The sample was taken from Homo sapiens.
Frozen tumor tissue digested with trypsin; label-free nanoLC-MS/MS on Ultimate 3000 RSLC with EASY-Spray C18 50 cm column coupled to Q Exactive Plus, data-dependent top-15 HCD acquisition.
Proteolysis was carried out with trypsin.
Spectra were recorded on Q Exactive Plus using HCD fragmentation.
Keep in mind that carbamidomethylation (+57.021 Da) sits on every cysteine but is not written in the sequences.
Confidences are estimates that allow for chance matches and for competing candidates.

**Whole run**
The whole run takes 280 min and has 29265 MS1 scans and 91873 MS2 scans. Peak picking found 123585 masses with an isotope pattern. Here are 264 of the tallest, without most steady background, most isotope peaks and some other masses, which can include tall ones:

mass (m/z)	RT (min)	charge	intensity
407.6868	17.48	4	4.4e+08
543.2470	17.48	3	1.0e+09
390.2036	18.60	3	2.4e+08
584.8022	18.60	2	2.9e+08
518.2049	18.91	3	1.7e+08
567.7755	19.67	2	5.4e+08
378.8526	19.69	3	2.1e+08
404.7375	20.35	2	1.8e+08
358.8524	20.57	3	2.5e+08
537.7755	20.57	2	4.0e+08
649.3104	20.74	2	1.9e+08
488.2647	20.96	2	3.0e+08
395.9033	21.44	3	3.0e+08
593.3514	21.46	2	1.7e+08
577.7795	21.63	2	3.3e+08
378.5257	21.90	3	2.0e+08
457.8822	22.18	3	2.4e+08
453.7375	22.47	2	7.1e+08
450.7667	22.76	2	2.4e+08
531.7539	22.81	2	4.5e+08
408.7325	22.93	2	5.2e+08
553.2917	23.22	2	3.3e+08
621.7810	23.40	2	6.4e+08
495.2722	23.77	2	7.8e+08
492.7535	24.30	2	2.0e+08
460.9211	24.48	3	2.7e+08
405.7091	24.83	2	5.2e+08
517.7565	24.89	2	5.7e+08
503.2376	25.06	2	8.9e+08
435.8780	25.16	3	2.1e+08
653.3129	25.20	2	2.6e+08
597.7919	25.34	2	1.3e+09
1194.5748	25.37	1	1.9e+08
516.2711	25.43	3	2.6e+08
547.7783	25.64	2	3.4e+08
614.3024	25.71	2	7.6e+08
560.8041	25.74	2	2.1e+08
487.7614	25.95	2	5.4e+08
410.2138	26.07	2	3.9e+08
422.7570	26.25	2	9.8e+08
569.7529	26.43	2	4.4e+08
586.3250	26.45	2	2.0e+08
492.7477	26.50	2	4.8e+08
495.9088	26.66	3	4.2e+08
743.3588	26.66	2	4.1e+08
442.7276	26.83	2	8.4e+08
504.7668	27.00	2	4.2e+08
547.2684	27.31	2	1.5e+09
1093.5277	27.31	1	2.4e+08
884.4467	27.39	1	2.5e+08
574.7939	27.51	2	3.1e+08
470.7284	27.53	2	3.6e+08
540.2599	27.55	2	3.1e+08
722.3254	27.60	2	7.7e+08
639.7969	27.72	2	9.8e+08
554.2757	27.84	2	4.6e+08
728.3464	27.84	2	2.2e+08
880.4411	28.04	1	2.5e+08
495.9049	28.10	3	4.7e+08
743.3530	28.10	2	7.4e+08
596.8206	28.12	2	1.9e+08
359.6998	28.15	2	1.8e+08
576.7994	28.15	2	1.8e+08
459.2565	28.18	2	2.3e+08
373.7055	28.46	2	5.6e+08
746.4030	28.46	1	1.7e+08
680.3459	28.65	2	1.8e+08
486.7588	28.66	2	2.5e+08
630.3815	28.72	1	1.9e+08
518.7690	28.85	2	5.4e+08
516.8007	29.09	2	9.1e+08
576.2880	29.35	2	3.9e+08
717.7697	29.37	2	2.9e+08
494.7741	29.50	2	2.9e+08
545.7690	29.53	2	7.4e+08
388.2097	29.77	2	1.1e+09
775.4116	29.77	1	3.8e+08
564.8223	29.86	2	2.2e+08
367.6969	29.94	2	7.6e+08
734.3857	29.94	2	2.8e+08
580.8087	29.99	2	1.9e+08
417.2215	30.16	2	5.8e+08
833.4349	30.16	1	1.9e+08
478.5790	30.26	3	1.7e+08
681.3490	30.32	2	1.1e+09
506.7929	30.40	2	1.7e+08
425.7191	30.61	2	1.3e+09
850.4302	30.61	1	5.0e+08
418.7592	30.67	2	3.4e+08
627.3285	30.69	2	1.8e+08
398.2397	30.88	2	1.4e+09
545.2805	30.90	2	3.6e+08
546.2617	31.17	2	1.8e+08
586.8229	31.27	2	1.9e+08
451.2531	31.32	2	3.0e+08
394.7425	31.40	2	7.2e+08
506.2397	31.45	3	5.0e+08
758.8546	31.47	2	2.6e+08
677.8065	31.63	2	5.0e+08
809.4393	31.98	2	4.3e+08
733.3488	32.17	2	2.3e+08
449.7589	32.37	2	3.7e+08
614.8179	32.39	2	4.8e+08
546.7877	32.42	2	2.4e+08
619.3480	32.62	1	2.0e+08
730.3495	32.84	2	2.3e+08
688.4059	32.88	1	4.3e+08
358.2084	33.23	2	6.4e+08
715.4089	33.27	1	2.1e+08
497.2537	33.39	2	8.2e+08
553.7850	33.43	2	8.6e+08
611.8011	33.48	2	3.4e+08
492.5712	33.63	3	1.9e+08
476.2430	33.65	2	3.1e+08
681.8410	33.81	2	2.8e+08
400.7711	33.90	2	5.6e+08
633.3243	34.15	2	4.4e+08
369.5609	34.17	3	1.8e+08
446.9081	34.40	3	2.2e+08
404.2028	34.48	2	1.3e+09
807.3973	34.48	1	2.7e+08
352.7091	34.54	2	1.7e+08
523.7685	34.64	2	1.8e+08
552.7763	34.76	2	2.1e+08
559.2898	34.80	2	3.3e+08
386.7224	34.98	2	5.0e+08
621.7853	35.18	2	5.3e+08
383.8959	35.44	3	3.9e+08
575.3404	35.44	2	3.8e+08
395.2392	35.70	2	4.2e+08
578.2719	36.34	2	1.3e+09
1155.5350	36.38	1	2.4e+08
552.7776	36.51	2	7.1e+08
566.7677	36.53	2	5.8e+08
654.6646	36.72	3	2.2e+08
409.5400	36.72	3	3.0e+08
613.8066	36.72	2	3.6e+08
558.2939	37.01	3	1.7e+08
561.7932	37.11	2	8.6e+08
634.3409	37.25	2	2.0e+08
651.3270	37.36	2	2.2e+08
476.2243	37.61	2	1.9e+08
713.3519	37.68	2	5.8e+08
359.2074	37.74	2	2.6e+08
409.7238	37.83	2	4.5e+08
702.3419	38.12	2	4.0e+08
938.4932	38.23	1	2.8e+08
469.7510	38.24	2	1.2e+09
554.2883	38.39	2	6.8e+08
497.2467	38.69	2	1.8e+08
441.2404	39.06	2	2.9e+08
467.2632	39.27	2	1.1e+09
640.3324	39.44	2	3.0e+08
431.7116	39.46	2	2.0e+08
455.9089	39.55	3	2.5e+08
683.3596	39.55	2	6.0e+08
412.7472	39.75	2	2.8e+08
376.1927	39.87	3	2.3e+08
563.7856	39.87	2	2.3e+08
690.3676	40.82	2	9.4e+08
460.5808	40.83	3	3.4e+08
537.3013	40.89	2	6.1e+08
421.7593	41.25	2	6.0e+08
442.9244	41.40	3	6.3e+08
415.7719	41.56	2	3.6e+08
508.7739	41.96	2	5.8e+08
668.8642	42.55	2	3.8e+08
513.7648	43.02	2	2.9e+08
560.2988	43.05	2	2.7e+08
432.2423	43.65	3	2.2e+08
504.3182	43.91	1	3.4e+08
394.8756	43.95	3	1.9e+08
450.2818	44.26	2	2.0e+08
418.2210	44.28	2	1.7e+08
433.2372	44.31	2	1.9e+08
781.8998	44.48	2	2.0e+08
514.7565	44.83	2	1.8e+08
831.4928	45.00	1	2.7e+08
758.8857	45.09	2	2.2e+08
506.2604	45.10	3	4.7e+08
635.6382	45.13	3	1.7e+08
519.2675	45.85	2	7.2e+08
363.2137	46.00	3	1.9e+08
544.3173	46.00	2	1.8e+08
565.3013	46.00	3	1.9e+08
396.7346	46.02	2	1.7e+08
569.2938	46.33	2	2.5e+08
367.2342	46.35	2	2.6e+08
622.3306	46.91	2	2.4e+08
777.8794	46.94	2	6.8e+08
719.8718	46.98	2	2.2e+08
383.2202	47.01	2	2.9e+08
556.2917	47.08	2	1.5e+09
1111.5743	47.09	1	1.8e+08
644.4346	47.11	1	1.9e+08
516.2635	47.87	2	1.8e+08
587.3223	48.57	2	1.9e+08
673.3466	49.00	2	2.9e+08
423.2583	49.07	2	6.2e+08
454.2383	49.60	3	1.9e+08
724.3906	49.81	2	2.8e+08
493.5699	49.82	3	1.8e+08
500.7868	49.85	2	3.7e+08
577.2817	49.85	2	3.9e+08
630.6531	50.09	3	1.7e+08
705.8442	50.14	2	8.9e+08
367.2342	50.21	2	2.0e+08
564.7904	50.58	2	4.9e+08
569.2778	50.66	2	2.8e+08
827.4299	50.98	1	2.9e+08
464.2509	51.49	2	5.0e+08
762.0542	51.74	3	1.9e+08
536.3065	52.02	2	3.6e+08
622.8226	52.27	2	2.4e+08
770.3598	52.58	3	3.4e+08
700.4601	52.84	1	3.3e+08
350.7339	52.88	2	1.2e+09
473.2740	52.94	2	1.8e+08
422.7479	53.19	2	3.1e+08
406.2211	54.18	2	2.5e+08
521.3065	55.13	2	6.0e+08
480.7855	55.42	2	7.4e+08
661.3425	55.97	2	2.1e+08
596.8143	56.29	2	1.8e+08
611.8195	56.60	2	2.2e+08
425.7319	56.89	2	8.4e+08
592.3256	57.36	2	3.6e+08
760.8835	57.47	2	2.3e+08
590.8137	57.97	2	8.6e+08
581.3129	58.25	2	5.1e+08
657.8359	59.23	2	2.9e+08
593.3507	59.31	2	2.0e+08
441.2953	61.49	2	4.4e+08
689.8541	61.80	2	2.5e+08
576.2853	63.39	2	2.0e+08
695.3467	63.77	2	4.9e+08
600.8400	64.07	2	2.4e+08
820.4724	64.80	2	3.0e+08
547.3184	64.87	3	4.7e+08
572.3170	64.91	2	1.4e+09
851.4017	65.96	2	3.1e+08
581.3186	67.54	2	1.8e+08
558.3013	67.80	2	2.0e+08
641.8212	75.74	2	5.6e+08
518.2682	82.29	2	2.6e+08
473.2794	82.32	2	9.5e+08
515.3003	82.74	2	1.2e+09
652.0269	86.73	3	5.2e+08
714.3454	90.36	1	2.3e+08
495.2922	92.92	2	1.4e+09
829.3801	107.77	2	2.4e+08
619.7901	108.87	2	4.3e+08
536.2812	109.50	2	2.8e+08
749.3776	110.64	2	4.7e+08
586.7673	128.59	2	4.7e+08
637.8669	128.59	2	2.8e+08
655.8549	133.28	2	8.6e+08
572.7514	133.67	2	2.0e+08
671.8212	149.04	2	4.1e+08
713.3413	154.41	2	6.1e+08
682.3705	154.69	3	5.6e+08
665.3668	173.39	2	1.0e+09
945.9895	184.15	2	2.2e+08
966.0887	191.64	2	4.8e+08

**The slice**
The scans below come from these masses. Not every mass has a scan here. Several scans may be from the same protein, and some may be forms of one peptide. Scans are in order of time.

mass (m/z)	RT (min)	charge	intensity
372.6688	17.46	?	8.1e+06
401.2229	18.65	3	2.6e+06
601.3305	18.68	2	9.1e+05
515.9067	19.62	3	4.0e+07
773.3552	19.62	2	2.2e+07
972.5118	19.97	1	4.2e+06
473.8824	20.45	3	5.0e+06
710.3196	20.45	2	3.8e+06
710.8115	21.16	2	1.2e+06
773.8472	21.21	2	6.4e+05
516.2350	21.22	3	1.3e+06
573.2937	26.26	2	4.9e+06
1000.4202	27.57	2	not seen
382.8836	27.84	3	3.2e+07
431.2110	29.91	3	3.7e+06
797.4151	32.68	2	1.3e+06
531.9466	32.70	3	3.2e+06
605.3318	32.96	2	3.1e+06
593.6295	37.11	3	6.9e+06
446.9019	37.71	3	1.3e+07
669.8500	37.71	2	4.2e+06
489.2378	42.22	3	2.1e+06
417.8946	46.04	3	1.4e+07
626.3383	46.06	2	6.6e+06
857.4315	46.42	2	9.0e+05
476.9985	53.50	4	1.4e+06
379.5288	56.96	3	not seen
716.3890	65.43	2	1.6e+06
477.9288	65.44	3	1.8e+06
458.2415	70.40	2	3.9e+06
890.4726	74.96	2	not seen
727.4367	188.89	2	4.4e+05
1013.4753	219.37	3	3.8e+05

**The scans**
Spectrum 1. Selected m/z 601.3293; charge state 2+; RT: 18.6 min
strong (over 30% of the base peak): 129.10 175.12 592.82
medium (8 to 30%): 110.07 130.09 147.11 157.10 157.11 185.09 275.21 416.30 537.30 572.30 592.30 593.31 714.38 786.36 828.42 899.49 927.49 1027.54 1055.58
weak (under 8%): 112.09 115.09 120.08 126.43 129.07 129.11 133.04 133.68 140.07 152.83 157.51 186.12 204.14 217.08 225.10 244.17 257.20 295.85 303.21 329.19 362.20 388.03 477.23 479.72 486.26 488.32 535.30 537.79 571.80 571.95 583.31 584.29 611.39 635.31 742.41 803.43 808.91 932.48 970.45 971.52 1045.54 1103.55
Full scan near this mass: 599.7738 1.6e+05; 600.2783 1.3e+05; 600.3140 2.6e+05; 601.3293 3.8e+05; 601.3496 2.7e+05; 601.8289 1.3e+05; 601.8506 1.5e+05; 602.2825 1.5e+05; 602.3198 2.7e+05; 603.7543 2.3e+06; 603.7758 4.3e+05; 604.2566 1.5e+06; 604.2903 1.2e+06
Assignment: RLEEEEIKR [98%]
Fragment ions: precursor-NH3++ = 592.82, y1 = 175.12, b8 = 1027.54, b6 = 786.36, y1-H2O = 157.11, y3 = 416.30, y8 = 1045.54, y6 = 803.43, y2 = 303.21, y7 = 932.48, immonium R-NH3 = 112.09, a1 = 129.11

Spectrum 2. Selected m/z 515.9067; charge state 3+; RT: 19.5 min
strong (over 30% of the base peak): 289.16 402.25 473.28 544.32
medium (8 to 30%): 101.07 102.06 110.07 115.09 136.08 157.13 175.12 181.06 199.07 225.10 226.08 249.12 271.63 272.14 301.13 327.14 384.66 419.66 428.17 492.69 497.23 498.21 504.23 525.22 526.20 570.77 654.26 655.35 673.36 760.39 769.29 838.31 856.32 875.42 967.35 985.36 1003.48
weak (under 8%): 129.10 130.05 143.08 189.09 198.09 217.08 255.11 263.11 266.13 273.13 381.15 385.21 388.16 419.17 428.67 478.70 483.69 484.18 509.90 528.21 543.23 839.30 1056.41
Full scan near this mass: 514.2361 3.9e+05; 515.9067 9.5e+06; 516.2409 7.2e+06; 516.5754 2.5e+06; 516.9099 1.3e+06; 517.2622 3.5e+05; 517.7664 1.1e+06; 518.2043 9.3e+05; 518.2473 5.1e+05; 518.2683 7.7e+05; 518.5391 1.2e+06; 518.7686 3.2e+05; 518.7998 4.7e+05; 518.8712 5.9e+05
Assignment: QNYHQDSEAAINR [99%]
Fragment ions: y5 = 544.32, y4 = 473.28, y3 = 402.25, y2 = 289.16, immonium E = 102.06, y1 = 175.12, immonium H = 110.07, b6-H2O++ = 384.66, b6-NH3 = 769.29, y6 = 673.36, a1 = 101.07, y7 = 760.39, b4-NH3 = 526.20, y2-NH3 = 272.14, y8 = 875.42, immonium Y = 136.08, b8-NH3 = 985.36, b7-NH3 = 856.32, b4-H2O = 525.22, b5-NH3 = 654.26, b7-H2O++ = 428.17, b5-H2O++ = 327.14, int(YH) = 301.13, int(SE-H2O) = 199.07, b2-NH3 = 226.08, y9 = 1003.48, b8-H2O++ = 492.69, int(AA-CO) = 115.09, b2-H2O = 225.10, y10++ = 570.77, y6-H2O = 655.35, int(SE) = 217.08, b3-H2O = 388.16, b7-NH3++ = 428.67, b4 = 543.23, precursor-H2O+++ = 509.90, b9-NH3 = 1056.41, int(HQ) = 266.13, int(AA) = 143.08, b9-H2O++ = 528.21, int(YH-CO) = 273.13, int(SE-CO) = 189.09, b4-H2O++ = 263.11, int(HQD) = 381.15

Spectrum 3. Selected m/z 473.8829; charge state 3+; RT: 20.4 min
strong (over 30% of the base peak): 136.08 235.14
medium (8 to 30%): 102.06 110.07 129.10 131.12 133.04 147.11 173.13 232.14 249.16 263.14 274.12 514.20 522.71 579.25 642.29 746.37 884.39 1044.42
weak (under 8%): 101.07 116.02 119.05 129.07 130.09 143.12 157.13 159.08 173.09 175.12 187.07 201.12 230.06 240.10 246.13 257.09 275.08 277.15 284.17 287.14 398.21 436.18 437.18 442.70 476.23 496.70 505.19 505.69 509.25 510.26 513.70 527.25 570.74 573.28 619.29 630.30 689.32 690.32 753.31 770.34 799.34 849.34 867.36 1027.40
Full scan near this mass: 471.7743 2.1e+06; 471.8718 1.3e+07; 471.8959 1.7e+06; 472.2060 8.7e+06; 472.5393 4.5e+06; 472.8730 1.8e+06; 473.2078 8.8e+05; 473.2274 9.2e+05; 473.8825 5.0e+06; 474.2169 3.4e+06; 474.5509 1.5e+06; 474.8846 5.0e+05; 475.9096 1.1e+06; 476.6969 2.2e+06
Assignment: VYLCNQDENHK [99%]
Fragment ions: immonium Y = 136.08, a2 = 235.14, int(YL-CO) = 249.16, y8++ = 522.71, y1-H2O = 129.10, y7 = 884.39, immonium H = 110.07, b2 = 263.14, immonium C(cam) = 133.04, y8-NH3++ = 514.20, y9++ = 579.25, int(LC) = 274.12, y5 = 642.29, y8 = 1044.42, y1 = 147.11, immonium E = 102.06, y1-NH3 = 130.09, y8-NH3 = 1027.40, y7-NH3 = 867.36, y2 = 284.17, int(LC-CO) = 246.13, y4 = 527.25, int(YL) = 277.15, y6-NH3 = 753.31, y6 = 770.34, int(CN) = 275.08, y3 = 398.21, y4-H2O = 509.25, y8-H2O++ = 513.70, y9-NH3++ = 570.74, immonium Q = 101.07, y7++ = 442.70, int(YLC) = 437.18

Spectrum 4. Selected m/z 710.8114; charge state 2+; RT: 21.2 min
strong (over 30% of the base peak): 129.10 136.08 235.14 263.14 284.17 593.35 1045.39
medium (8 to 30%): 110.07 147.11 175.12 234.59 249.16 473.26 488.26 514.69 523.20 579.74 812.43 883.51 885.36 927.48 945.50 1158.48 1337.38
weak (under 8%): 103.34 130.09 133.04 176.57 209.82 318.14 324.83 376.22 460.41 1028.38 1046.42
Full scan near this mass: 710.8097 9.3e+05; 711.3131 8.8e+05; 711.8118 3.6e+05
Relative to scan 3, this peptide measures about 0.98 Da heavier. Recurring here: that scan's b2, y1 and y2. Moved by the same mass, divided by the ion's charge: that scan's y7 to 885.36, y8 to 1045.39, y8++ to 523.20, y9++ to 579.74.
Assignment: VYLCNQDEN(deam)HK [65%]; else VYLCN(deam)QDENHK [15%]; else VYLCNQ(deam)DENHK [15%]
Same sequence; the site is what is uncertain.
Fragment ions for the leading candidate: immonium Y = 136.08, a2 = 235.14, b2 = 263.14, y1-H2O = 129.10, y8 = 1045.39, y2 = 284.17, y9 = 1158.48, y8++ = 523.20, y7 = 885.36, y1 = 147.11, immonium H = 110.07, y9++ = 579.74, y8-NH3++ = 514.69, y8-NH3 = 1028.38, y1-NH3 = 130.09, b3 = 376.22, immonium C(cam) = 133.04

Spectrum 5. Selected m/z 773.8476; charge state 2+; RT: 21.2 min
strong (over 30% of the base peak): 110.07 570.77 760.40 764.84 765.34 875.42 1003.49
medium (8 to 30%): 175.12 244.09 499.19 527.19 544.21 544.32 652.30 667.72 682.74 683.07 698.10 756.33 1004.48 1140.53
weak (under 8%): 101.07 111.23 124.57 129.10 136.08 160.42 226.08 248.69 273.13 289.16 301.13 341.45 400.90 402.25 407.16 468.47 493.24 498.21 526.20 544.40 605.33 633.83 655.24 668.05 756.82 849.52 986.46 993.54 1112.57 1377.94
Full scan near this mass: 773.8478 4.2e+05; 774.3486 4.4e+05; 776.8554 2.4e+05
Relative to scan 2, the neutral mass is about 0.98 Da heavier. Recurring here: scan 2's y1, y2, y3, y5, y7, y8, y9 and y10++. Moved by the same mass: scan 2's b4 to 544.21.
Assignment: QN(deam)YHQDSEAAINR [95%]
Fragment ions: precursor-NH3++ = 765.34, precursor-H2O++ = 764.84, y9 = 1003.49, y8 = 875.42, immonium H = 110.07, y10++ = 570.77, y7 = 760.40, y5 = 544.32, y11++ = 652.30, y1 = 175.12, y10 = 1140.53, b4 = 544.21, b4-NH3 = 527.19, b2 = 244.09, immonium Y = 136.08, b5-NH3 = 655.24, int(YH) = 301.13, int(YH-CO) = 273.13, b3 = 407.16, y2 = 289.16, y3 = 402.25, a1 = 101.07, y9-NH3 = 986.46, b2-H2O = 226.08, y9-H2O++ = 493.24, b4-H2O = 526.20

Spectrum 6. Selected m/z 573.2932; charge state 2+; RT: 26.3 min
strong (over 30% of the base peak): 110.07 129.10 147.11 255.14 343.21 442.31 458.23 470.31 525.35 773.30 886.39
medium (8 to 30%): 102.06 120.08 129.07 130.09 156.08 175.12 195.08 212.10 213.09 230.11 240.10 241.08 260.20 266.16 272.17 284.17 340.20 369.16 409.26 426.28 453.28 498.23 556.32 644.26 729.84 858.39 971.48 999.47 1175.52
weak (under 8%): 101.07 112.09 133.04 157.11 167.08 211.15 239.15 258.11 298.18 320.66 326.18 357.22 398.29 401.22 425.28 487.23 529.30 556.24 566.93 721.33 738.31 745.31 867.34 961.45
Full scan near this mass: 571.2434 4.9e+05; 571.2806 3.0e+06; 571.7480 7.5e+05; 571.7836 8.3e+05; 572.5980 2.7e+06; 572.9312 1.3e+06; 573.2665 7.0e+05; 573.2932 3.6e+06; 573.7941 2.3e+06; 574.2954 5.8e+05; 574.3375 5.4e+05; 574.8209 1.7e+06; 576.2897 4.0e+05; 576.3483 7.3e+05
Assignment: RDNEEELLK [99%]
Fragment ions: b6 = 773.30, y1 = 147.11, y1-H2O = 129.10, b7 = 886.39, y1-NH3 = 130.09, b8 = 999.47, y2 = 260.20, b5 = 644.26, a8 = 971.48, immonium E = 102.06, a7 = 858.39, immonium R-NH3 = 112.09, a6 = 745.31

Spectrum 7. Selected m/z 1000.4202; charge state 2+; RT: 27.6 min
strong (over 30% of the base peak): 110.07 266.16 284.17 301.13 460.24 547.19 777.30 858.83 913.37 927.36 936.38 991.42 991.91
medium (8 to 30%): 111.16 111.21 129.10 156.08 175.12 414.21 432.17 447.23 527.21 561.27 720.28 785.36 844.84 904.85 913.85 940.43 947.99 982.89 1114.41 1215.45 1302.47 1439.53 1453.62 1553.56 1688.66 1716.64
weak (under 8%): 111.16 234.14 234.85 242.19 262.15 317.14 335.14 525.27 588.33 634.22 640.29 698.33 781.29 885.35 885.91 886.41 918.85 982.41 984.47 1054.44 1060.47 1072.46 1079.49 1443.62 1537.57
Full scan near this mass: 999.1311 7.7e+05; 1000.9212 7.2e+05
Assignment: CRDDSFFGETSHNYHK [99%]
Fragment ions: precursor-NH3++ = 991.91, b13++ = 777.30, precursor-H2O++ = 991.42, immonium H = 110.07, y2 = 284.17, int(YH) = 301.13, b4 = 547.19, b15++ = 927.36, b14++ = 858.83, y2-H2O = 266.16, b14 = 1716.64, y1-H2O = 129.10, y3 = 447.23, b12 = 1439.53, b9 = 1114.41, y12 = 1453.62, b3 = 432.17, a14 = 1688.66, y6 = 785.36, b12++ = 720.28, b11 = 1302.47, b10 = 1215.45, y4 = 561.27, b5 = 634.22, y7 = 886.41, y9 = 1072.46, b6 = 781.29, b15-NH3++ = 918.85, y5 = 698.33, y9-H2O = 1054.44, b2 = 317.14

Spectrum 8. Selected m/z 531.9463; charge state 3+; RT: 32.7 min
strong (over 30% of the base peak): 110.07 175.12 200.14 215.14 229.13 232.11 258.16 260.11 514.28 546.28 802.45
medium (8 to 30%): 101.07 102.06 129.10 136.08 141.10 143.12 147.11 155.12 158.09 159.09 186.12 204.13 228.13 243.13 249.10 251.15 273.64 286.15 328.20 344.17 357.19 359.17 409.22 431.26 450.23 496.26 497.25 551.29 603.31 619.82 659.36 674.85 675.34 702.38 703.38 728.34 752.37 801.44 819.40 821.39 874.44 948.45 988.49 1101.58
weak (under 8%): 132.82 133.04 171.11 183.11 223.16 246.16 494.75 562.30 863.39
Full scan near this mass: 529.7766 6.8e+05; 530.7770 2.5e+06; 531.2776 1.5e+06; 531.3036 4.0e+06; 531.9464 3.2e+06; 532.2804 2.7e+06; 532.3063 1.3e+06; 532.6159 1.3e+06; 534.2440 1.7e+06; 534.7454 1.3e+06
Assignment: NIQHLNSQIHSFR [99%]
Fragment ions: y1 = 175.12, a2 = 200.14, immonium H = 110.07, y4 = 546.28, y3 = 409.22, y10++ = 619.82, y8 = 988.49, y1-NH3 = 158.09, immonium Q = 101.07, y5 = 659.36, y11-NH3++ = 675.34, b2 = 228.13, y4++ = 273.64, y9 = 1101.58, y11-H2O++ = 674.85, y9++ = 551.29, y7 = 874.44, a3 = 328.20, y8++ = 494.75
Likely interfering peptide: CVVVGDGAVGK (2+), giving y1 = 147.11, y2 = 204.13, b2 = 260.11, b3 = 359.17, y5 = 431.26, y7 = 603.31, y8 = 702.38, y9 = 801.44

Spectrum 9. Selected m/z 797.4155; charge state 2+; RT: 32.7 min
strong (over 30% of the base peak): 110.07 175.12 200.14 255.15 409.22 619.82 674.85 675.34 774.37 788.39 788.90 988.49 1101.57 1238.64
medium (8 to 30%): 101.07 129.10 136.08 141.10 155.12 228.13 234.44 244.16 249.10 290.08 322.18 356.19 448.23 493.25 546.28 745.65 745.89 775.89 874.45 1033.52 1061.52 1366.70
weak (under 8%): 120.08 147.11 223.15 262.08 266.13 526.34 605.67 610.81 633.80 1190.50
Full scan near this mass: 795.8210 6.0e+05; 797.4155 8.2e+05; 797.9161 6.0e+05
Same neutral mass as scan 8, at another charge and at about the same time. Shared peaks include that scan's b2, y1, y3, y4, y7, y8, y9 and y10++.
Assignment: NIQHLNSQIHSFR [99%]
Fragment ions: y8 = 988.49, a2 = 200.14, y9 = 1101.57, precursor-NH3++ = 788.90, y10 = 1238.64, immonium H = 110.07, y11-NH3++ = 675.34, y11-H2O++ = 674.85, y1 = 175.12, y3 = 409.22, y10++ = 619.82, b2 = 228.13, y11 = 1366.70, y4 = 546.28, b3 = 356.19, y7 = 874.45, b4 = 493.25, immonium Q = 101.07, y2 = 322.18, int(QH) = 266.13, y10-H2O++ = 610.81, immonium F = 120.08

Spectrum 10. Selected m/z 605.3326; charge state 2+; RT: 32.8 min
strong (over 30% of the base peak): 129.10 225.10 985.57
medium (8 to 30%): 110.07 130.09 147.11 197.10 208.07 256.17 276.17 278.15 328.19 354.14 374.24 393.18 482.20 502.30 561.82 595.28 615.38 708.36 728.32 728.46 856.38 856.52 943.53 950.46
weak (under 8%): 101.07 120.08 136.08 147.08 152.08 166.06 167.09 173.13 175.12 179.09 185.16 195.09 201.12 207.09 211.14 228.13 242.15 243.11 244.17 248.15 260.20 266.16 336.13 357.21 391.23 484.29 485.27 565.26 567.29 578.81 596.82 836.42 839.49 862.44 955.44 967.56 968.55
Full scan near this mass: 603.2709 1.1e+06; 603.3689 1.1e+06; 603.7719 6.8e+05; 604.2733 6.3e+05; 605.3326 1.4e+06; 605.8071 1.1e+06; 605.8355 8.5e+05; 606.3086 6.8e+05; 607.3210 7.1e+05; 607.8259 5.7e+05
Assignment: SHEQLLQNIK [99%]
Fragment ions: b2 = 225.10, y1-H2O = 129.10, y8 = 985.57, immonium H = 110.07, y1 = 147.11, b3 = 354.14, b5 = 595.28, y9++ = 561.82, y5 = 615.38, a2 = 197.10, y1-NH3 = 130.09, y3 = 374.24, b6 = 708.36, y6 = 728.46, b8 = 950.46, y4 = 502.30, b4 = 482.20, y7 = 856.52, y7-NH3 = 839.49, b3-H2O = 336.13, y2 = 260.20, y4-NH3 = 485.27, immonium Q = 101.07, b7 = 836.42, int(NI) = 228.13, b2-H2O = 207.09, precursor-NH3++ = 596.82, a5 = 567.29, int(QL) = 242.15, int(QN) = 243.11, y8-H2O = 967.56, y8-H2O++ = 484.29, y3-NH3 = 357.21
Likely interfering peptide: VGVVQYSSDTR (2+), giving y1 = 175.12, b3 = 256.17, y2 = 276.17, y5 = 565.26, y6 = 728.32, y7 = 856.38, y8 = 955.44

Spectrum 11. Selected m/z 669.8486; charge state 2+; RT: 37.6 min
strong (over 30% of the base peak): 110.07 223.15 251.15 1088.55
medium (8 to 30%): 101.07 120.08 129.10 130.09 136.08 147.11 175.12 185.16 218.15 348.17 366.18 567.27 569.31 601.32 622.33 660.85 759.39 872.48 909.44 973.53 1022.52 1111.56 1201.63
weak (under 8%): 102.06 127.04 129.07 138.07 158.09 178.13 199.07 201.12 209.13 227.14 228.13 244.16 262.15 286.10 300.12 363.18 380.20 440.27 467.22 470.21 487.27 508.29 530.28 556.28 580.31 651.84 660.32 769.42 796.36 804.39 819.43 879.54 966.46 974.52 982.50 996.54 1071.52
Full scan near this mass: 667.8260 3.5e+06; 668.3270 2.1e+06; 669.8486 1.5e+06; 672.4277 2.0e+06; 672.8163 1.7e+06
Assignment: HLDTLHNFVSR [99%]
Fragment ions: immonium H = 110.07, y9 = 1088.55, a2 = 223.15, b2 = 251.15, y6 = 759.39, y1 = 175.12, y10 = 1201.63, y8 = 973.53, y5 = 622.33, y10++ = 601.32, immonium F = 120.08, precursor-H2O++ = 660.85, b3 = 366.18, b3-H2O = 348.17, y4 = 508.29, b5 = 580.31, b4 = 467.22, y8++ = 487.27, y2 = 262.15, y6++ = 380.20, y9-NH3 = 1071.52, y1-NH3 = 158.09

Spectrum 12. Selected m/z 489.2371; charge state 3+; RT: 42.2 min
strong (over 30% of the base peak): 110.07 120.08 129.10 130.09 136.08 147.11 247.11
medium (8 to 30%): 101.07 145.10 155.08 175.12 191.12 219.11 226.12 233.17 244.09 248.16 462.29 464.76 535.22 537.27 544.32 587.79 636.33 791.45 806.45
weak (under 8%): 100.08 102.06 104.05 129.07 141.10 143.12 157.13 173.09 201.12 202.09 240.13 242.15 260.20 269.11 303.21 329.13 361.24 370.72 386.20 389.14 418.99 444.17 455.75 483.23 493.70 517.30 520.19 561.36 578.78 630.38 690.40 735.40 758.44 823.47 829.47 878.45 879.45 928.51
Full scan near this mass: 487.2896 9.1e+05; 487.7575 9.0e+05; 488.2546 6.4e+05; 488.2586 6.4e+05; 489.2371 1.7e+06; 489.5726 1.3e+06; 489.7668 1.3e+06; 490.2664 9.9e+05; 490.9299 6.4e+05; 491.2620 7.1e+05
Assignment: QYDMHTEVTTLK [99%]
Fragment ions: y1-H2O = 129.10, immonium Y = 136.08, y1 = 147.11, immonium H = 110.07, y1-NH3 = 130.09, a1 = 101.07, y7 = 791.45, y8++ = 464.76, y10++ = 587.79, y4 = 462.29, y2 = 260.20, y8-H2O++ = 455.75, b3-H2O = 389.14, immonium E = 102.06, y10-H2O++ = 578.78, b7-H2O++ = 444.17, immonium M = 104.05, y6 = 690.40, y3 = 361.24, precursor-H2O+++ = 483.23, b4-H2O = 520.19, y5 = 561.36, b5-H2O++ = 329.13, y8 = 928.51, b8-H2O++ = 493.70
Likely interfering peptide: ATAVVDGAFK (2+), giving b2 = 173.09, y5 = 537.27, y6 = 636.33, y7 = 735.40, y8 = 806.45

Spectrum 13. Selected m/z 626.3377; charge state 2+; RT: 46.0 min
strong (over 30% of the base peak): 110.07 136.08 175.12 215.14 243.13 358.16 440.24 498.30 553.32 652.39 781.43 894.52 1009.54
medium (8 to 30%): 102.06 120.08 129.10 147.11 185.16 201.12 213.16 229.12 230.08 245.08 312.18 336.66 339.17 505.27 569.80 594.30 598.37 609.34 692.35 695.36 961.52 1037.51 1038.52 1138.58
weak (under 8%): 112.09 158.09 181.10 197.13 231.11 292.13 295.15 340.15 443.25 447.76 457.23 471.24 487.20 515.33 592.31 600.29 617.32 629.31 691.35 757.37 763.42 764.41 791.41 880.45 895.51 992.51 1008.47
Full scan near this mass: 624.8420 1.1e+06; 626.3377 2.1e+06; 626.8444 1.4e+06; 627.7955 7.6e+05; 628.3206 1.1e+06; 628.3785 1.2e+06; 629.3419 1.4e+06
Assignment: LEDLEVIQHR [99%]
Fragment ions: b3 = 358.16, a2 = 215.14, y8 = 1009.54, y6 = 781.43, y5 = 652.39, y1 = 175.12, b2 = 243.13, y4 = 553.32, immonium H = 110.07, y3 = 440.24, y7 = 894.52, int(DL-CO) = 201.12, y2 = 312.18, y9 = 1138.58, int(VI-CO) = 185.16, int(DL) = 229.12, int(ED) = 245.08, immonium E = 102.06, y8++ = 505.27, y9++ = 569.80, int(VI) = 213.16, y7++ = 447.76, y1-NH3 = 158.09, b4 = 471.24, b5 = 600.29, int(DLEV) = 457.23, y6-H2O = 763.42, y6-NH3 = 764.41, a4 = 443.25, int(EDLE) = 487.20, y2-NH3 = 295.15, immonium R-NH3 = 112.09, b3-H2O = 340.15, y8-NH3 = 992.51

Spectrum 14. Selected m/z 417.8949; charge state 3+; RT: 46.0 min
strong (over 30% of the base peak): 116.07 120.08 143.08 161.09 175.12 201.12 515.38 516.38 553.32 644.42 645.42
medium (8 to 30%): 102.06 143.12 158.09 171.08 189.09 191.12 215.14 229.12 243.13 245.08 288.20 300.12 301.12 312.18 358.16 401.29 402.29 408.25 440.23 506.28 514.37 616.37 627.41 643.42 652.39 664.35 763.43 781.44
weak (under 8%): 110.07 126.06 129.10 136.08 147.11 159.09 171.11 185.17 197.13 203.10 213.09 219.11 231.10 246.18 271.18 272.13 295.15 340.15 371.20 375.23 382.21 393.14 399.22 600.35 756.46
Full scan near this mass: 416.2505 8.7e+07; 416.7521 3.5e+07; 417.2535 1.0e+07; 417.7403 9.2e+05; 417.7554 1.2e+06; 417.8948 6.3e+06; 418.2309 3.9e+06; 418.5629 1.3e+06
Same neutral mass as scan 13, at another charge and at about the same time. The peaks in common include that scan's b2, b3, y1, y2, y3, y4, y5 and y6.
Assignment: LEDLEVIQHR [99%]
Fragment ions: y1 = 175.12, y4 = 553.32, immonium E = 102.06, a2 = 215.14, y5 = 652.39, y3 = 440.23, b2 = 243.13, y6 = 781.44, b3 = 358.16, y2 = 312.18, y1-NH3 = 158.09, y6-H2O = 763.43, y6-H2O++ = 382.21, immonium H = 110.07, b3-H2O = 340.15, y2-NH3 = 295.15

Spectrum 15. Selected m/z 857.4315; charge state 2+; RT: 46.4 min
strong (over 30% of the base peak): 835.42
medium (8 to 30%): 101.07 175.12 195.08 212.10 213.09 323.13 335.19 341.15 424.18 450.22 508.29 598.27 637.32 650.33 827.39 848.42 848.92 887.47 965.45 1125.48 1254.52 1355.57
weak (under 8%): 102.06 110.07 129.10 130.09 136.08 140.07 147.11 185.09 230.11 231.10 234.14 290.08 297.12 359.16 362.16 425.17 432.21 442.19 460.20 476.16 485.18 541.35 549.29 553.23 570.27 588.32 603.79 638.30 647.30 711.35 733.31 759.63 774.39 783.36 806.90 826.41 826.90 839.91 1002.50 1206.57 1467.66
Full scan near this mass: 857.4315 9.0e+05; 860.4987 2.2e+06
Assignment: TPLERDDLHESVFR [99%]
Fragment ions: precursor-NH3++ = 848.92, y1 = 175.12, precursor-H2O++ = 848.42, b7 = 827.39, y7 = 887.47, y10++ = 637.32, y4 = 508.29, b11-H2O++ = 638.30, b10 = 1206.57, immonium H = 110.07, y6 = 774.39, immonium E = 102.06, y13++ = 806.90, b11++ = 647.30, y8 = 1002.50, b10++ = 603.79
Likely interfering peptide: ETQTECEWTVDTSK (2+), giving y1 = 147.11, b2 = 231.10, y2 = 234.14, y3 = 335.19, b3 = 359.16, y4 = 450.22, b4 = 460.20, y5 = 549.29, y6 = 650.33, y8 = 965.45, y9 = 1125.48, y10 = 1254.52, y11 = 1355.57

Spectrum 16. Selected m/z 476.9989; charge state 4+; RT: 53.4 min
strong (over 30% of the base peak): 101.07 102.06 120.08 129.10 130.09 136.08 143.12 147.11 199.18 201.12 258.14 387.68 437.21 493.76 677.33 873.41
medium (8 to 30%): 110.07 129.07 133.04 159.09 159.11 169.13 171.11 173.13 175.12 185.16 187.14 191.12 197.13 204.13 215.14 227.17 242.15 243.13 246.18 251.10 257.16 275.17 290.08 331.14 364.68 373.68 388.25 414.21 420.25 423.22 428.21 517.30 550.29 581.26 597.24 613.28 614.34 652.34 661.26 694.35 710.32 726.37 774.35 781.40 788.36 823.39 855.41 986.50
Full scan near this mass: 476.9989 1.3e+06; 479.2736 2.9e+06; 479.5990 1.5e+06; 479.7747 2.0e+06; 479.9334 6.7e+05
Assignment: EHEHQLVLLQCEIQK as its M+1 isotope [99%]
Fragment ions: b7++ = 437.21, y1-H2O = 129.10, b6++ = 387.68, y1 = 147.11, y1-NH3 = 130.09, int(LL-CO) = 199.18, immonium Q = 101.07, y5 = 677.33, y2-NH3 = 258.14, b7 = 873.41, a1 = 102.06, b8++ = 493.76, immonium C(cam) = 133.04, b6 = 774.35, b5++ = 331.14, immonium H = 110.07, b8 = 986.50, y2-H2O = 257.16, int(CE) = 290.08, y3 = 388.25, int(QL) = 242.15, int(EI-CO) = 215.14, y6-NH3 = 788.36, b7-H2O = 855.41, int(LL) = 227.17, b5 = 661.26, b7-H2O++ = 428.21, y2 = 275.17, y4 = 517.30, b9++ = 550.29, int(EI) = 243.13

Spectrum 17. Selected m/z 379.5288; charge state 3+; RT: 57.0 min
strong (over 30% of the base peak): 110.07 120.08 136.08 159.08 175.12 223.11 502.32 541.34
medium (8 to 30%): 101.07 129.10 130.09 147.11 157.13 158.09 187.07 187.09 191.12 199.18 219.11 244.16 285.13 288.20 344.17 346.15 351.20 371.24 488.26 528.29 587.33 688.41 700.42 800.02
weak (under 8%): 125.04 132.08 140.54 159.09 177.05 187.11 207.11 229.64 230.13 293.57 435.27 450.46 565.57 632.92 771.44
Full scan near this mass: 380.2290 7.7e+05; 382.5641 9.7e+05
Assignment: SYDALVHFGK [95%]
Fragment ions: immonium F = 120.08, a2 = 223.11, immonium Y = 136.08, immonium H = 110.07, int(DA-CO) = 159.08, y1 = 147.11, y1-H2O = 129.10, y1-NH3 = 130.09, y4 = 488.26, int(HF) = 285.13, y6 = 700.42, y5 = 587.33, int(DA) = 187.07, y3 = 351.20, y2-NH3 = 187.11

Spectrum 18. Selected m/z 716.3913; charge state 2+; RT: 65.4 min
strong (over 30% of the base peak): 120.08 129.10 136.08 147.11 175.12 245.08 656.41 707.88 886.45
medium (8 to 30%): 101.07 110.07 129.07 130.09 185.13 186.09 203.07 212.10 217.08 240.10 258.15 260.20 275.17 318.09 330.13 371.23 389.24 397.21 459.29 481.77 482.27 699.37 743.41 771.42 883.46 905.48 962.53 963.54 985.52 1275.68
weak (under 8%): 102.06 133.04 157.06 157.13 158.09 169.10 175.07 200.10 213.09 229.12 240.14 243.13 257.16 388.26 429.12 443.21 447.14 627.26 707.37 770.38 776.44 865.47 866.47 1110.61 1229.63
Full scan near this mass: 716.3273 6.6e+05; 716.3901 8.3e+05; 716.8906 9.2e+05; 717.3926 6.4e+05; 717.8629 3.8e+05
Assignment: RAAVEENLLNFR [99%]
Fragment ions: precursor-NH3++ = 707.88, immonium F = 120.08, y1 = 175.12, b8 = 883.46, y11 = 1275.68, y7 = 905.48, b7 = 770.38, y1-NH3 = 158.09, immonium E = 102.06, b10 = 1110.61, y6 = 776.44, precursor-H2O++ = 707.37

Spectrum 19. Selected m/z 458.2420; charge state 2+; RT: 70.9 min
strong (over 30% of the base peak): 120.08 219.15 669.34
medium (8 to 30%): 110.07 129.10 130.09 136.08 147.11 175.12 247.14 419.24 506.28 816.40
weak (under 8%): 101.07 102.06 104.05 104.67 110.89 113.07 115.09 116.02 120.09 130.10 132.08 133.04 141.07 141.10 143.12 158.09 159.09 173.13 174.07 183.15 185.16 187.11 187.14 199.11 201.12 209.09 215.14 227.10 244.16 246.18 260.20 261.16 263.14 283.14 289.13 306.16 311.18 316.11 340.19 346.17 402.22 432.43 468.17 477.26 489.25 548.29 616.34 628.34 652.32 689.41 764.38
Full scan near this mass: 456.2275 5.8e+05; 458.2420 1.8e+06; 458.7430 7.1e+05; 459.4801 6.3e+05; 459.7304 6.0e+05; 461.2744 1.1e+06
Assignment: VFYSLMR [99%]
Fragment ions: immonium F = 120.08, y5 = 669.34, a2 = 219.15, y6 = 816.40, immonium Y = 136.08, y4 = 506.28, y1 = 175.12, y3 = 419.24, b2 = 247.14, int(SL) = 201.12, y5-NH3 = 652.32, y2-NH3 = 289.13, y1-NH3 = 158.09, y2 = 306.16, y4-NH3 = 489.25, y3-NH3 = 402.22, immonium M = 104.05, int(SL-CO) = 173.13

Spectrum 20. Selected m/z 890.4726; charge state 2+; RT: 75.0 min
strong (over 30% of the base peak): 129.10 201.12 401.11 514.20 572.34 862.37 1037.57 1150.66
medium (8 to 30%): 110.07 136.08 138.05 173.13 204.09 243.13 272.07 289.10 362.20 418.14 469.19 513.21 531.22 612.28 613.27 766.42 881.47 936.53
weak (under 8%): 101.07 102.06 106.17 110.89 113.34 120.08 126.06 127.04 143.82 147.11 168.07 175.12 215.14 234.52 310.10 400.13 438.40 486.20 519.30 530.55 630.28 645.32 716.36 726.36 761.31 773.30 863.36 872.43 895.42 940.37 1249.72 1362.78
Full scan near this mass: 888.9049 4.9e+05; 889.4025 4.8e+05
Assignment: QCELVITGIGHPITNK [99%]
Fragment ions: y5 = 572.34, y11 = 1150.66, b3-NH3 = 401.11, y10 = 1037.57, b4-NH3 = 514.20, y1-H2O = 129.10, b2-NH3 = 272.07, b5-NH3 = 613.27, y7 = 766.42, y9 = 936.53, precursor-H2O++ = 881.47, y3 = 362.20, b4 = 531.22, b2 = 289.10, b5-H2O = 612.28, b3 = 418.14, int(EL) = 243.13, b4-H2O = 513.21, immonium H = 110.07, int(IT) = 215.14, b3-H2O = 400.13, y10++ = 519.30, y12 = 1249.72, b5 = 630.28, immonium E = 102.06, a1 = 101.07, b6-NH3 = 726.36, y1 = 147.11

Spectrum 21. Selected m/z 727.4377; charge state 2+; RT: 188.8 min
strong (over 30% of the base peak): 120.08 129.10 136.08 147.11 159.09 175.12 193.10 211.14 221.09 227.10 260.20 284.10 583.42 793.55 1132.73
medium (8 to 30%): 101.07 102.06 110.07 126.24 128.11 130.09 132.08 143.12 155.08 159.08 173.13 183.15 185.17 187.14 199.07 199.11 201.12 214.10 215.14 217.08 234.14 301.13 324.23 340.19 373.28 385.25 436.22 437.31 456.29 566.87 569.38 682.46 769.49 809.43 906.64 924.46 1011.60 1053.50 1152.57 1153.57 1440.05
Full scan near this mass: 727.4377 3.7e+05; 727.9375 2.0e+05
Assignment: GYTPELPLPLIIK [99%]
Fragment ions: y7 = 793.55, immonium Y = 136.08, a2 = 193.10, y1-H2O = 129.10, y1 = 147.11, y10 = 1132.73, y2 = 260.20, y5 = 583.42, b2 = 221.09, int(LPL) = 324.23, y8 = 906.64, y10++ = 566.87, int(PEL) = 340.19, y1-NH3 = 130.09, y3 = 373.28, int(LPLI) = 437.31, immonium E = 102.06

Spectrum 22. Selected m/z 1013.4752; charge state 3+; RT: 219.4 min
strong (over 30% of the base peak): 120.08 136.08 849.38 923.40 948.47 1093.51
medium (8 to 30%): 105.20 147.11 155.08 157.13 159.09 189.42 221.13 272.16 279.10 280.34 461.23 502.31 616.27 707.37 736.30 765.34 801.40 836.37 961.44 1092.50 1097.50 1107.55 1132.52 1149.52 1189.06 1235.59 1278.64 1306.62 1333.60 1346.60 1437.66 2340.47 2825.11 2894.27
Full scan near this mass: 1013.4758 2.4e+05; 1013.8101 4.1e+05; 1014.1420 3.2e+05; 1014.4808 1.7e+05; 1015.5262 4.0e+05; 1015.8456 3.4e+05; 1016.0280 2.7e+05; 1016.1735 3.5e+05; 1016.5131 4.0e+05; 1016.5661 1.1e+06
Assignment: HLMSFLTMMGPSPDWNVGLSAEDLCTK as its M+1 isotope [90%]
Fragment ions: y10 = 1093.51, immonium F = 120.08, y8 = 923.40, y6 = 765.34, b9 = 1092.50, y7 = 836.37, b10 = 1149.52, b8 = 961.44, y12 = 1306.62, b12 = 1333.60, immonium W = 159.09, y1 = 147.11, int(LSA) = 272.16

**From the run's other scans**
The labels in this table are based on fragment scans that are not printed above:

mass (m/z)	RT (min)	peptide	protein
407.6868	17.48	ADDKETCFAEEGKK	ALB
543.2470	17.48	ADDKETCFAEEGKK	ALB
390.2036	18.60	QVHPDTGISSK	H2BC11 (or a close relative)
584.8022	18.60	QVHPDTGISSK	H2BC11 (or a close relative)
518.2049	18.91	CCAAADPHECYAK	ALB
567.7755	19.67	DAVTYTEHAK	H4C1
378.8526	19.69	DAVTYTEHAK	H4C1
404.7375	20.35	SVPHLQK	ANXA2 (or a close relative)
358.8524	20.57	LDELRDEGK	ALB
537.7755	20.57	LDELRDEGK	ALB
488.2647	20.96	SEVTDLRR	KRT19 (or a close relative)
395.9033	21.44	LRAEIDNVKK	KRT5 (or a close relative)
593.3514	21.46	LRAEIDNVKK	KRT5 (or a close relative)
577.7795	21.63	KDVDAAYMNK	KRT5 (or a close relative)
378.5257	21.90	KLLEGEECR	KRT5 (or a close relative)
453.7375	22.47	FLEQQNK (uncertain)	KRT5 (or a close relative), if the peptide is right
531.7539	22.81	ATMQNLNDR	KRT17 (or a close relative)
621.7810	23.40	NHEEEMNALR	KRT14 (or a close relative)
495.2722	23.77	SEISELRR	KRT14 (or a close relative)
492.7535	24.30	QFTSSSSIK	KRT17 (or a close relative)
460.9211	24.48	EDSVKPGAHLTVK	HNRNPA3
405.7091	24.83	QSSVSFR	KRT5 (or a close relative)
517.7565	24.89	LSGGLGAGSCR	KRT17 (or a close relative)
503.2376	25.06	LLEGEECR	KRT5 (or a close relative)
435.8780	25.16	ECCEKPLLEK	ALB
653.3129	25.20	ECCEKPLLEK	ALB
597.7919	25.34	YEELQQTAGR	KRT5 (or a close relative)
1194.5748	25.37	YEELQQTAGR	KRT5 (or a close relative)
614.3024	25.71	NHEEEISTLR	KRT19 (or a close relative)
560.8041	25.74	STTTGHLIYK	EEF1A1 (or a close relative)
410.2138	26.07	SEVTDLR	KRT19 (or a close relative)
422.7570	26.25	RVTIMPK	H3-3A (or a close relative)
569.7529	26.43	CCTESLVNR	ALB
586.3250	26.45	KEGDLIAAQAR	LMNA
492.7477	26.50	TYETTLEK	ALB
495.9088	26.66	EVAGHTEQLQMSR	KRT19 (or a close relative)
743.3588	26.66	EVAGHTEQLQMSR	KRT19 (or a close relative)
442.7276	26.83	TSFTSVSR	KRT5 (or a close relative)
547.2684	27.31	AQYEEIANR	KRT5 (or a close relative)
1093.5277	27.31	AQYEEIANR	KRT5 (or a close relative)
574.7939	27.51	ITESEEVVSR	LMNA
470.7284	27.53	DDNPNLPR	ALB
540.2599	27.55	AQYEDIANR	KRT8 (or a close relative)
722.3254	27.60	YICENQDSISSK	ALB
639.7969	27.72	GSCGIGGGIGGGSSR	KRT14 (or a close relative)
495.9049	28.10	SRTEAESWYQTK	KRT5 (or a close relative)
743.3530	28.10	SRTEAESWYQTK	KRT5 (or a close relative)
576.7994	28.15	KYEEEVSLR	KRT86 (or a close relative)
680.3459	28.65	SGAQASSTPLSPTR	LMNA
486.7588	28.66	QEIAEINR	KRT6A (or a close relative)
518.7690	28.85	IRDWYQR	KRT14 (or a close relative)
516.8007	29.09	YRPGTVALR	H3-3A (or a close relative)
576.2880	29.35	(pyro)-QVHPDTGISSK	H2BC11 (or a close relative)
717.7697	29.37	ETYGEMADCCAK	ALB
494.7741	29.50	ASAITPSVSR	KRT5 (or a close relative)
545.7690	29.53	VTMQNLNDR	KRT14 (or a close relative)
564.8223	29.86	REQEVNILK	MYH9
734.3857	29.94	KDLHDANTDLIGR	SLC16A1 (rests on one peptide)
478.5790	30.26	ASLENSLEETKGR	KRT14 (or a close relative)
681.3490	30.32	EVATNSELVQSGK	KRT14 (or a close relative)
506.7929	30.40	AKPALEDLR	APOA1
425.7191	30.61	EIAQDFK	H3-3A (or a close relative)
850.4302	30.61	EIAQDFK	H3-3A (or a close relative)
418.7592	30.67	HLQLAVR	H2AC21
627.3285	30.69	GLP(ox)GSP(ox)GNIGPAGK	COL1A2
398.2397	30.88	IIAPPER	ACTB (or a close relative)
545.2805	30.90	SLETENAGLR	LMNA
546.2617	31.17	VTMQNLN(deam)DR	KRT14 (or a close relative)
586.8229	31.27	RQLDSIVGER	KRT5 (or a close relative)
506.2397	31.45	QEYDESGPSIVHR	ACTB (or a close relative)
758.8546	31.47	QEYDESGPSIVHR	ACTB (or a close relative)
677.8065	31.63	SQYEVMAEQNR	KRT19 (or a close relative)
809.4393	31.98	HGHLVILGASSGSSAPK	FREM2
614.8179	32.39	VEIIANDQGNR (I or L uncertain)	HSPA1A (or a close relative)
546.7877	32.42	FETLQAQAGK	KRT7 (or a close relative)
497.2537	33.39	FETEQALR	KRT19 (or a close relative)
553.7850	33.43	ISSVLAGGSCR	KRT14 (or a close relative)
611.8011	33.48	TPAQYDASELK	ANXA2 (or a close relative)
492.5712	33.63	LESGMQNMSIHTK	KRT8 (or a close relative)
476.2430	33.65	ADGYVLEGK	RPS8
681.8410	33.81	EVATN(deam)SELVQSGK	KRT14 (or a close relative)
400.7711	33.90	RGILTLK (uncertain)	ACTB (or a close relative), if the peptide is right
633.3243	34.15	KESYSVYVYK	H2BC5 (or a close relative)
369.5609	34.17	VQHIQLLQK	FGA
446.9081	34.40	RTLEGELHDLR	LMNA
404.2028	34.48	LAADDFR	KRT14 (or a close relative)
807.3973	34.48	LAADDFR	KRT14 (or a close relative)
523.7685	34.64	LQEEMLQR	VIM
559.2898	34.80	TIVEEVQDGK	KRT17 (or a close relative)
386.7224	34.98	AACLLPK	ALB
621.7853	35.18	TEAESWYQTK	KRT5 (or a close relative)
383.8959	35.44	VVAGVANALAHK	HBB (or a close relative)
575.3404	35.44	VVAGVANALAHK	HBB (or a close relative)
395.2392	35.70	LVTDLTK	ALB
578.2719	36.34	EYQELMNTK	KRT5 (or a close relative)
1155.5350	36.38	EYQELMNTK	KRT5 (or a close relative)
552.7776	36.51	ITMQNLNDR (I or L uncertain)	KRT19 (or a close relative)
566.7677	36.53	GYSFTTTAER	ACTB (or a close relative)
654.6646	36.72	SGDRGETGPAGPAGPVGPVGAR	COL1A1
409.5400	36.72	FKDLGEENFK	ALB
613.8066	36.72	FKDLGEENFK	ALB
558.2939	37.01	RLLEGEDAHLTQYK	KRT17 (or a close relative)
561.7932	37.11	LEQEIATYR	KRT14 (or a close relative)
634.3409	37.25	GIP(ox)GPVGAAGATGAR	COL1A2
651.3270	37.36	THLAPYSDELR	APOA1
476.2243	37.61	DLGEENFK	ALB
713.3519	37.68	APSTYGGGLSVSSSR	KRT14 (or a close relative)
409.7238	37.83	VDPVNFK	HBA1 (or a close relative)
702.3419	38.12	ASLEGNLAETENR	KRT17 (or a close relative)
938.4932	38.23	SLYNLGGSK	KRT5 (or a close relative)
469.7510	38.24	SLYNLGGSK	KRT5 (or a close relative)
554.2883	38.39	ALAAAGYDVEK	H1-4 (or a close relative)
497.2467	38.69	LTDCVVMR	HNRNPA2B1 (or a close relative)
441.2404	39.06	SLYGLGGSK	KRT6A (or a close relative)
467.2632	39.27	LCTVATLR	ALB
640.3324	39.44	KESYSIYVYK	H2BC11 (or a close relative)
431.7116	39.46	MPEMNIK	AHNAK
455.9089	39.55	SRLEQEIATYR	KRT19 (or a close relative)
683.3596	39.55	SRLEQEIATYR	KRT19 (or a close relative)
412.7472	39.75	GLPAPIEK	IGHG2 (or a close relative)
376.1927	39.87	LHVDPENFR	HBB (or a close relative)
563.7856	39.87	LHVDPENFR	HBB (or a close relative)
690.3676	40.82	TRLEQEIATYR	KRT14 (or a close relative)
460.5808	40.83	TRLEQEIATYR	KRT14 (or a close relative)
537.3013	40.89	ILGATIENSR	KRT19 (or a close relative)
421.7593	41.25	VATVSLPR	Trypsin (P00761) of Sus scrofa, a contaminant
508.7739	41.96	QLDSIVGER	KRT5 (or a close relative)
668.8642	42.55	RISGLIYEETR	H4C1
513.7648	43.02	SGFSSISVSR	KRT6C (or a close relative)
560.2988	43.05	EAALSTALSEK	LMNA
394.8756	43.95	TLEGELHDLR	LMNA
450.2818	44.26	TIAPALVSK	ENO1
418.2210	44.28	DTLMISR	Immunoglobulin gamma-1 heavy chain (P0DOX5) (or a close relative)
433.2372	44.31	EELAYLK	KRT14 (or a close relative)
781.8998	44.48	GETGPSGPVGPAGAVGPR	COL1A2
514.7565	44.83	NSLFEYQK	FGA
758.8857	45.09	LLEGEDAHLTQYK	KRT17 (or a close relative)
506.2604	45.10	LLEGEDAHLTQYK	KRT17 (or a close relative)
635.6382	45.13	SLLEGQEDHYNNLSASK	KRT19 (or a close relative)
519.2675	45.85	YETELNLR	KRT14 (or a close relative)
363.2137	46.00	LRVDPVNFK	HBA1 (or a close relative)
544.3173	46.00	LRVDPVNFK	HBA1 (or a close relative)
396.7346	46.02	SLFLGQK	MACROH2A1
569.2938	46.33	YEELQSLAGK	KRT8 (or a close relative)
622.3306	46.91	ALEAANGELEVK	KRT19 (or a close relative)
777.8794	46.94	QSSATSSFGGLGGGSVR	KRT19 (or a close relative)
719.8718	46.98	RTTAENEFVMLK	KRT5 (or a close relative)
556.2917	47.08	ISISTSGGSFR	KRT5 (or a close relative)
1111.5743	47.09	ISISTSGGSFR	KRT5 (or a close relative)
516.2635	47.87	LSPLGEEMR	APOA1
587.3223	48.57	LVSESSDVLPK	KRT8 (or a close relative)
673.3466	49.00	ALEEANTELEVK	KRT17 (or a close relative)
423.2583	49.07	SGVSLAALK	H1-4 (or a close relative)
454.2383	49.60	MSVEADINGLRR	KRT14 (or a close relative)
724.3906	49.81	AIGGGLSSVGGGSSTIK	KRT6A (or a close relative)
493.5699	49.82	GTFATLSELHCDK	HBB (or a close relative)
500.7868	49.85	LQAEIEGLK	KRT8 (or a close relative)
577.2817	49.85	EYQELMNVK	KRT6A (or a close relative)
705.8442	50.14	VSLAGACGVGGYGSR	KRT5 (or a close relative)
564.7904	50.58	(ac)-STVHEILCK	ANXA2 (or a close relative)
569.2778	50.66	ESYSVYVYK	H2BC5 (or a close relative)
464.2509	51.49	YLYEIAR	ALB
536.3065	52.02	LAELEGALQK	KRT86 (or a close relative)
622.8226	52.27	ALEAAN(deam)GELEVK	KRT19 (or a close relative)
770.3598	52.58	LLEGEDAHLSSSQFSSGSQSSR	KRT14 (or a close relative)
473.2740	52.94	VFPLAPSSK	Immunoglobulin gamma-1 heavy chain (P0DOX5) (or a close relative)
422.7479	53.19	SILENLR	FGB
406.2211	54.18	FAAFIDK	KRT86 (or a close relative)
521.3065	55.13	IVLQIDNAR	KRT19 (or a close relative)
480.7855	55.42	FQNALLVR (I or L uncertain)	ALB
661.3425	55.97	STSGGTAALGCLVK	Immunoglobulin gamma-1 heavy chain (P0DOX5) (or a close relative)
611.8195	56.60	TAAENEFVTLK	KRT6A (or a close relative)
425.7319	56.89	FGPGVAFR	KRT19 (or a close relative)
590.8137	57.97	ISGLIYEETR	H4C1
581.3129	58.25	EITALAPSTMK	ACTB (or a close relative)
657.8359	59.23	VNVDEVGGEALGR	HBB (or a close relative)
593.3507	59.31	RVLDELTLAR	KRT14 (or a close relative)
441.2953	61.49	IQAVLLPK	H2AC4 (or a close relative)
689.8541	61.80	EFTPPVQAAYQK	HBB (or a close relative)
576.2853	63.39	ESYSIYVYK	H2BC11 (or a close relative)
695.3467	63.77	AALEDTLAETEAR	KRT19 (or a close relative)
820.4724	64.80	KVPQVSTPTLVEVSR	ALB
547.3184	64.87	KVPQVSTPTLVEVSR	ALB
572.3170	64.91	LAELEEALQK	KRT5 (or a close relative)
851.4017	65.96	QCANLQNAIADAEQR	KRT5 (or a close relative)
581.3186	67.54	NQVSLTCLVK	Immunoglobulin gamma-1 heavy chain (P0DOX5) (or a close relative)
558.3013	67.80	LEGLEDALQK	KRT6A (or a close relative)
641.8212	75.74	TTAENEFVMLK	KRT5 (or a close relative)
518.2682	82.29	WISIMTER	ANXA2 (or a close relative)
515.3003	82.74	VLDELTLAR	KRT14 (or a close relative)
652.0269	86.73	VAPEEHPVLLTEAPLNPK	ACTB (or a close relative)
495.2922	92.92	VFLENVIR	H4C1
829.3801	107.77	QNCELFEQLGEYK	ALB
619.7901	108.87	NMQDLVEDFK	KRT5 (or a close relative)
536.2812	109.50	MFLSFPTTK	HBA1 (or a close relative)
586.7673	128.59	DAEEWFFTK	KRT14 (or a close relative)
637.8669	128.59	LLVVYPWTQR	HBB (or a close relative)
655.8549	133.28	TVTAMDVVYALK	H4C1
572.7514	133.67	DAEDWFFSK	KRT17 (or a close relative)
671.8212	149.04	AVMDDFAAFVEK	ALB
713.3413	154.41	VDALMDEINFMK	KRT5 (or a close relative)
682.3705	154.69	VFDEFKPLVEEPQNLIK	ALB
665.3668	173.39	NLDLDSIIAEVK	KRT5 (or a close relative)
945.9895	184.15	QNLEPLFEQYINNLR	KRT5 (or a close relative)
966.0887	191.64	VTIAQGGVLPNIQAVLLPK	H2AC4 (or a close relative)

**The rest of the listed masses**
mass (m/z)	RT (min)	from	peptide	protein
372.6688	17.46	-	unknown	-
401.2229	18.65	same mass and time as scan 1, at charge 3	RLEEEEIKR	DST
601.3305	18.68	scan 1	RLEEEEIKR	DST
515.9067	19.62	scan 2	QNYHQDSEAAINR	FTH1
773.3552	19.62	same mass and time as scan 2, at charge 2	QNYHQDSEAAINR	FTH1
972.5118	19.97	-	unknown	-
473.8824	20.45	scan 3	VYLCNQDENHK	DSC2
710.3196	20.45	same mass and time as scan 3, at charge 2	VYLCNQDENHK	DSC2
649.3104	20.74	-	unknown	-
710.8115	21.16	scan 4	VYLCNQDEN(deam)HK (site uncertain)	DSC2
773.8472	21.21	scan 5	QN(deam)YHQDSEAAINR	FTH1
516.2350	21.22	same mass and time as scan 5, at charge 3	QN(deam)YHQDSEAAINR	FTH1
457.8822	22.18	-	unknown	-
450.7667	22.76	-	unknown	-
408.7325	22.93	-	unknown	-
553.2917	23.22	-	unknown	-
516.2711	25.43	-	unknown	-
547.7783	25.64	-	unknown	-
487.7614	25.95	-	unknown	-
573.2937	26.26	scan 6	RDNEEELLK	DST
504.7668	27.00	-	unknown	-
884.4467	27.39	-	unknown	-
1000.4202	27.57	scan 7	CRDDSFFGETSHNYHK	MATR3
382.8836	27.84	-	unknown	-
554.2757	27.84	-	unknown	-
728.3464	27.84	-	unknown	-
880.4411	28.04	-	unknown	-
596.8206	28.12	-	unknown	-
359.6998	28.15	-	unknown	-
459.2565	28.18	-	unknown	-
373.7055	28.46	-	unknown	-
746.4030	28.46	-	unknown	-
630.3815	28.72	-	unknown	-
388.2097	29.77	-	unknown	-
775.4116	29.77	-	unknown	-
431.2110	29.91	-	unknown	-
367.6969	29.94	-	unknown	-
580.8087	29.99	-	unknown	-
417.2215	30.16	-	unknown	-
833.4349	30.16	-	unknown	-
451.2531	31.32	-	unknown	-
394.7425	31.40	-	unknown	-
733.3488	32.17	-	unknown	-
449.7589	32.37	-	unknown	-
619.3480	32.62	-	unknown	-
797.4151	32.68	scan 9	NIQHLNSQIHSFR	DST
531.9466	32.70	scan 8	NIQHLNSQIHSFR	DST
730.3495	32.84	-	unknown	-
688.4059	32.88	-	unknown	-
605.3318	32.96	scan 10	SHEQLLQNIK	DST
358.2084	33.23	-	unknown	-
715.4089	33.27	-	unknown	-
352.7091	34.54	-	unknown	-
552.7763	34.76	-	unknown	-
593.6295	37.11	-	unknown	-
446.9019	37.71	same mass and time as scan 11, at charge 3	HLDTLHNFVSR	DST (or a close relative)
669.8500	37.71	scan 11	HLDTLHNFVSR	DST (or a close relative)
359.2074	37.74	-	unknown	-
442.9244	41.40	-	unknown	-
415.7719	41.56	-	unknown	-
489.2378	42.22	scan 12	QYDMHTEVTTLK	DST
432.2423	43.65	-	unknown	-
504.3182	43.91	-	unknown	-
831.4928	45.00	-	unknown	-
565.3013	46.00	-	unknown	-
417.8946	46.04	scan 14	LEDLEVIQHR	SPTBN1
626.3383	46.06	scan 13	LEDLEVIQHR	SPTBN1
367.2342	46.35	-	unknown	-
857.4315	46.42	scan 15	TPLERDDLHESVFR	DST (or a close relative)
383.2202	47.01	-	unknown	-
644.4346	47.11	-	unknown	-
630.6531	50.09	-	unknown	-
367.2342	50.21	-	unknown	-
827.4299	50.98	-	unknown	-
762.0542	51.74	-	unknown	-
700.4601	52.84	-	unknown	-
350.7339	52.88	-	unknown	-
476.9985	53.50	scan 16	EHEHQLVLLQCEIQK as its M+1 isotope	DST
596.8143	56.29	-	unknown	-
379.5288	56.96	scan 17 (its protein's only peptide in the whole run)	SYDALVHFGK	REEP1 (rests on one peptide)
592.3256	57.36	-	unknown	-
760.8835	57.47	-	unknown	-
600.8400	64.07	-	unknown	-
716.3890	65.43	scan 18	RAAVEENLLNFR	DST
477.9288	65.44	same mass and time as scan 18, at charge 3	RAAVEENLLNFR	DST
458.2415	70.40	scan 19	VFYSLMR	EPHX1
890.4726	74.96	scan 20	QCELVITGIGHPITNK	DST
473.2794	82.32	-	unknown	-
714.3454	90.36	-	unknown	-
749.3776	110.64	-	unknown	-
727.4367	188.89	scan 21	GYTPELPLPLIIK	DSC2
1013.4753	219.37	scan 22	HLMSFLTMMGPSPDWNVGLSAEDLCTK as its M+1 isotope	SPON1

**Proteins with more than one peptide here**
- Scans 1, 6, 8, 9, 10, 11, 12, 15, 16, 18 and 20: 10 peptides of Isoform 3 of Dystonin (DST, Q03001-3). These scans cover residues 371-381, 766-779, 1101-1109, 1228-1239, 1281-1289, 1500-1512, 1537-1546, 1855-1869, 2022-2033 and 2519-2534 of its 2649 residues. 2 of the peptides could also come from a close relative.
- Scans 3, 4 and 21: 2 peptides of Desmocollin-2 (DSC2, Q02487). These scans cover residues 220-232 and 838-848 of its 901 residues.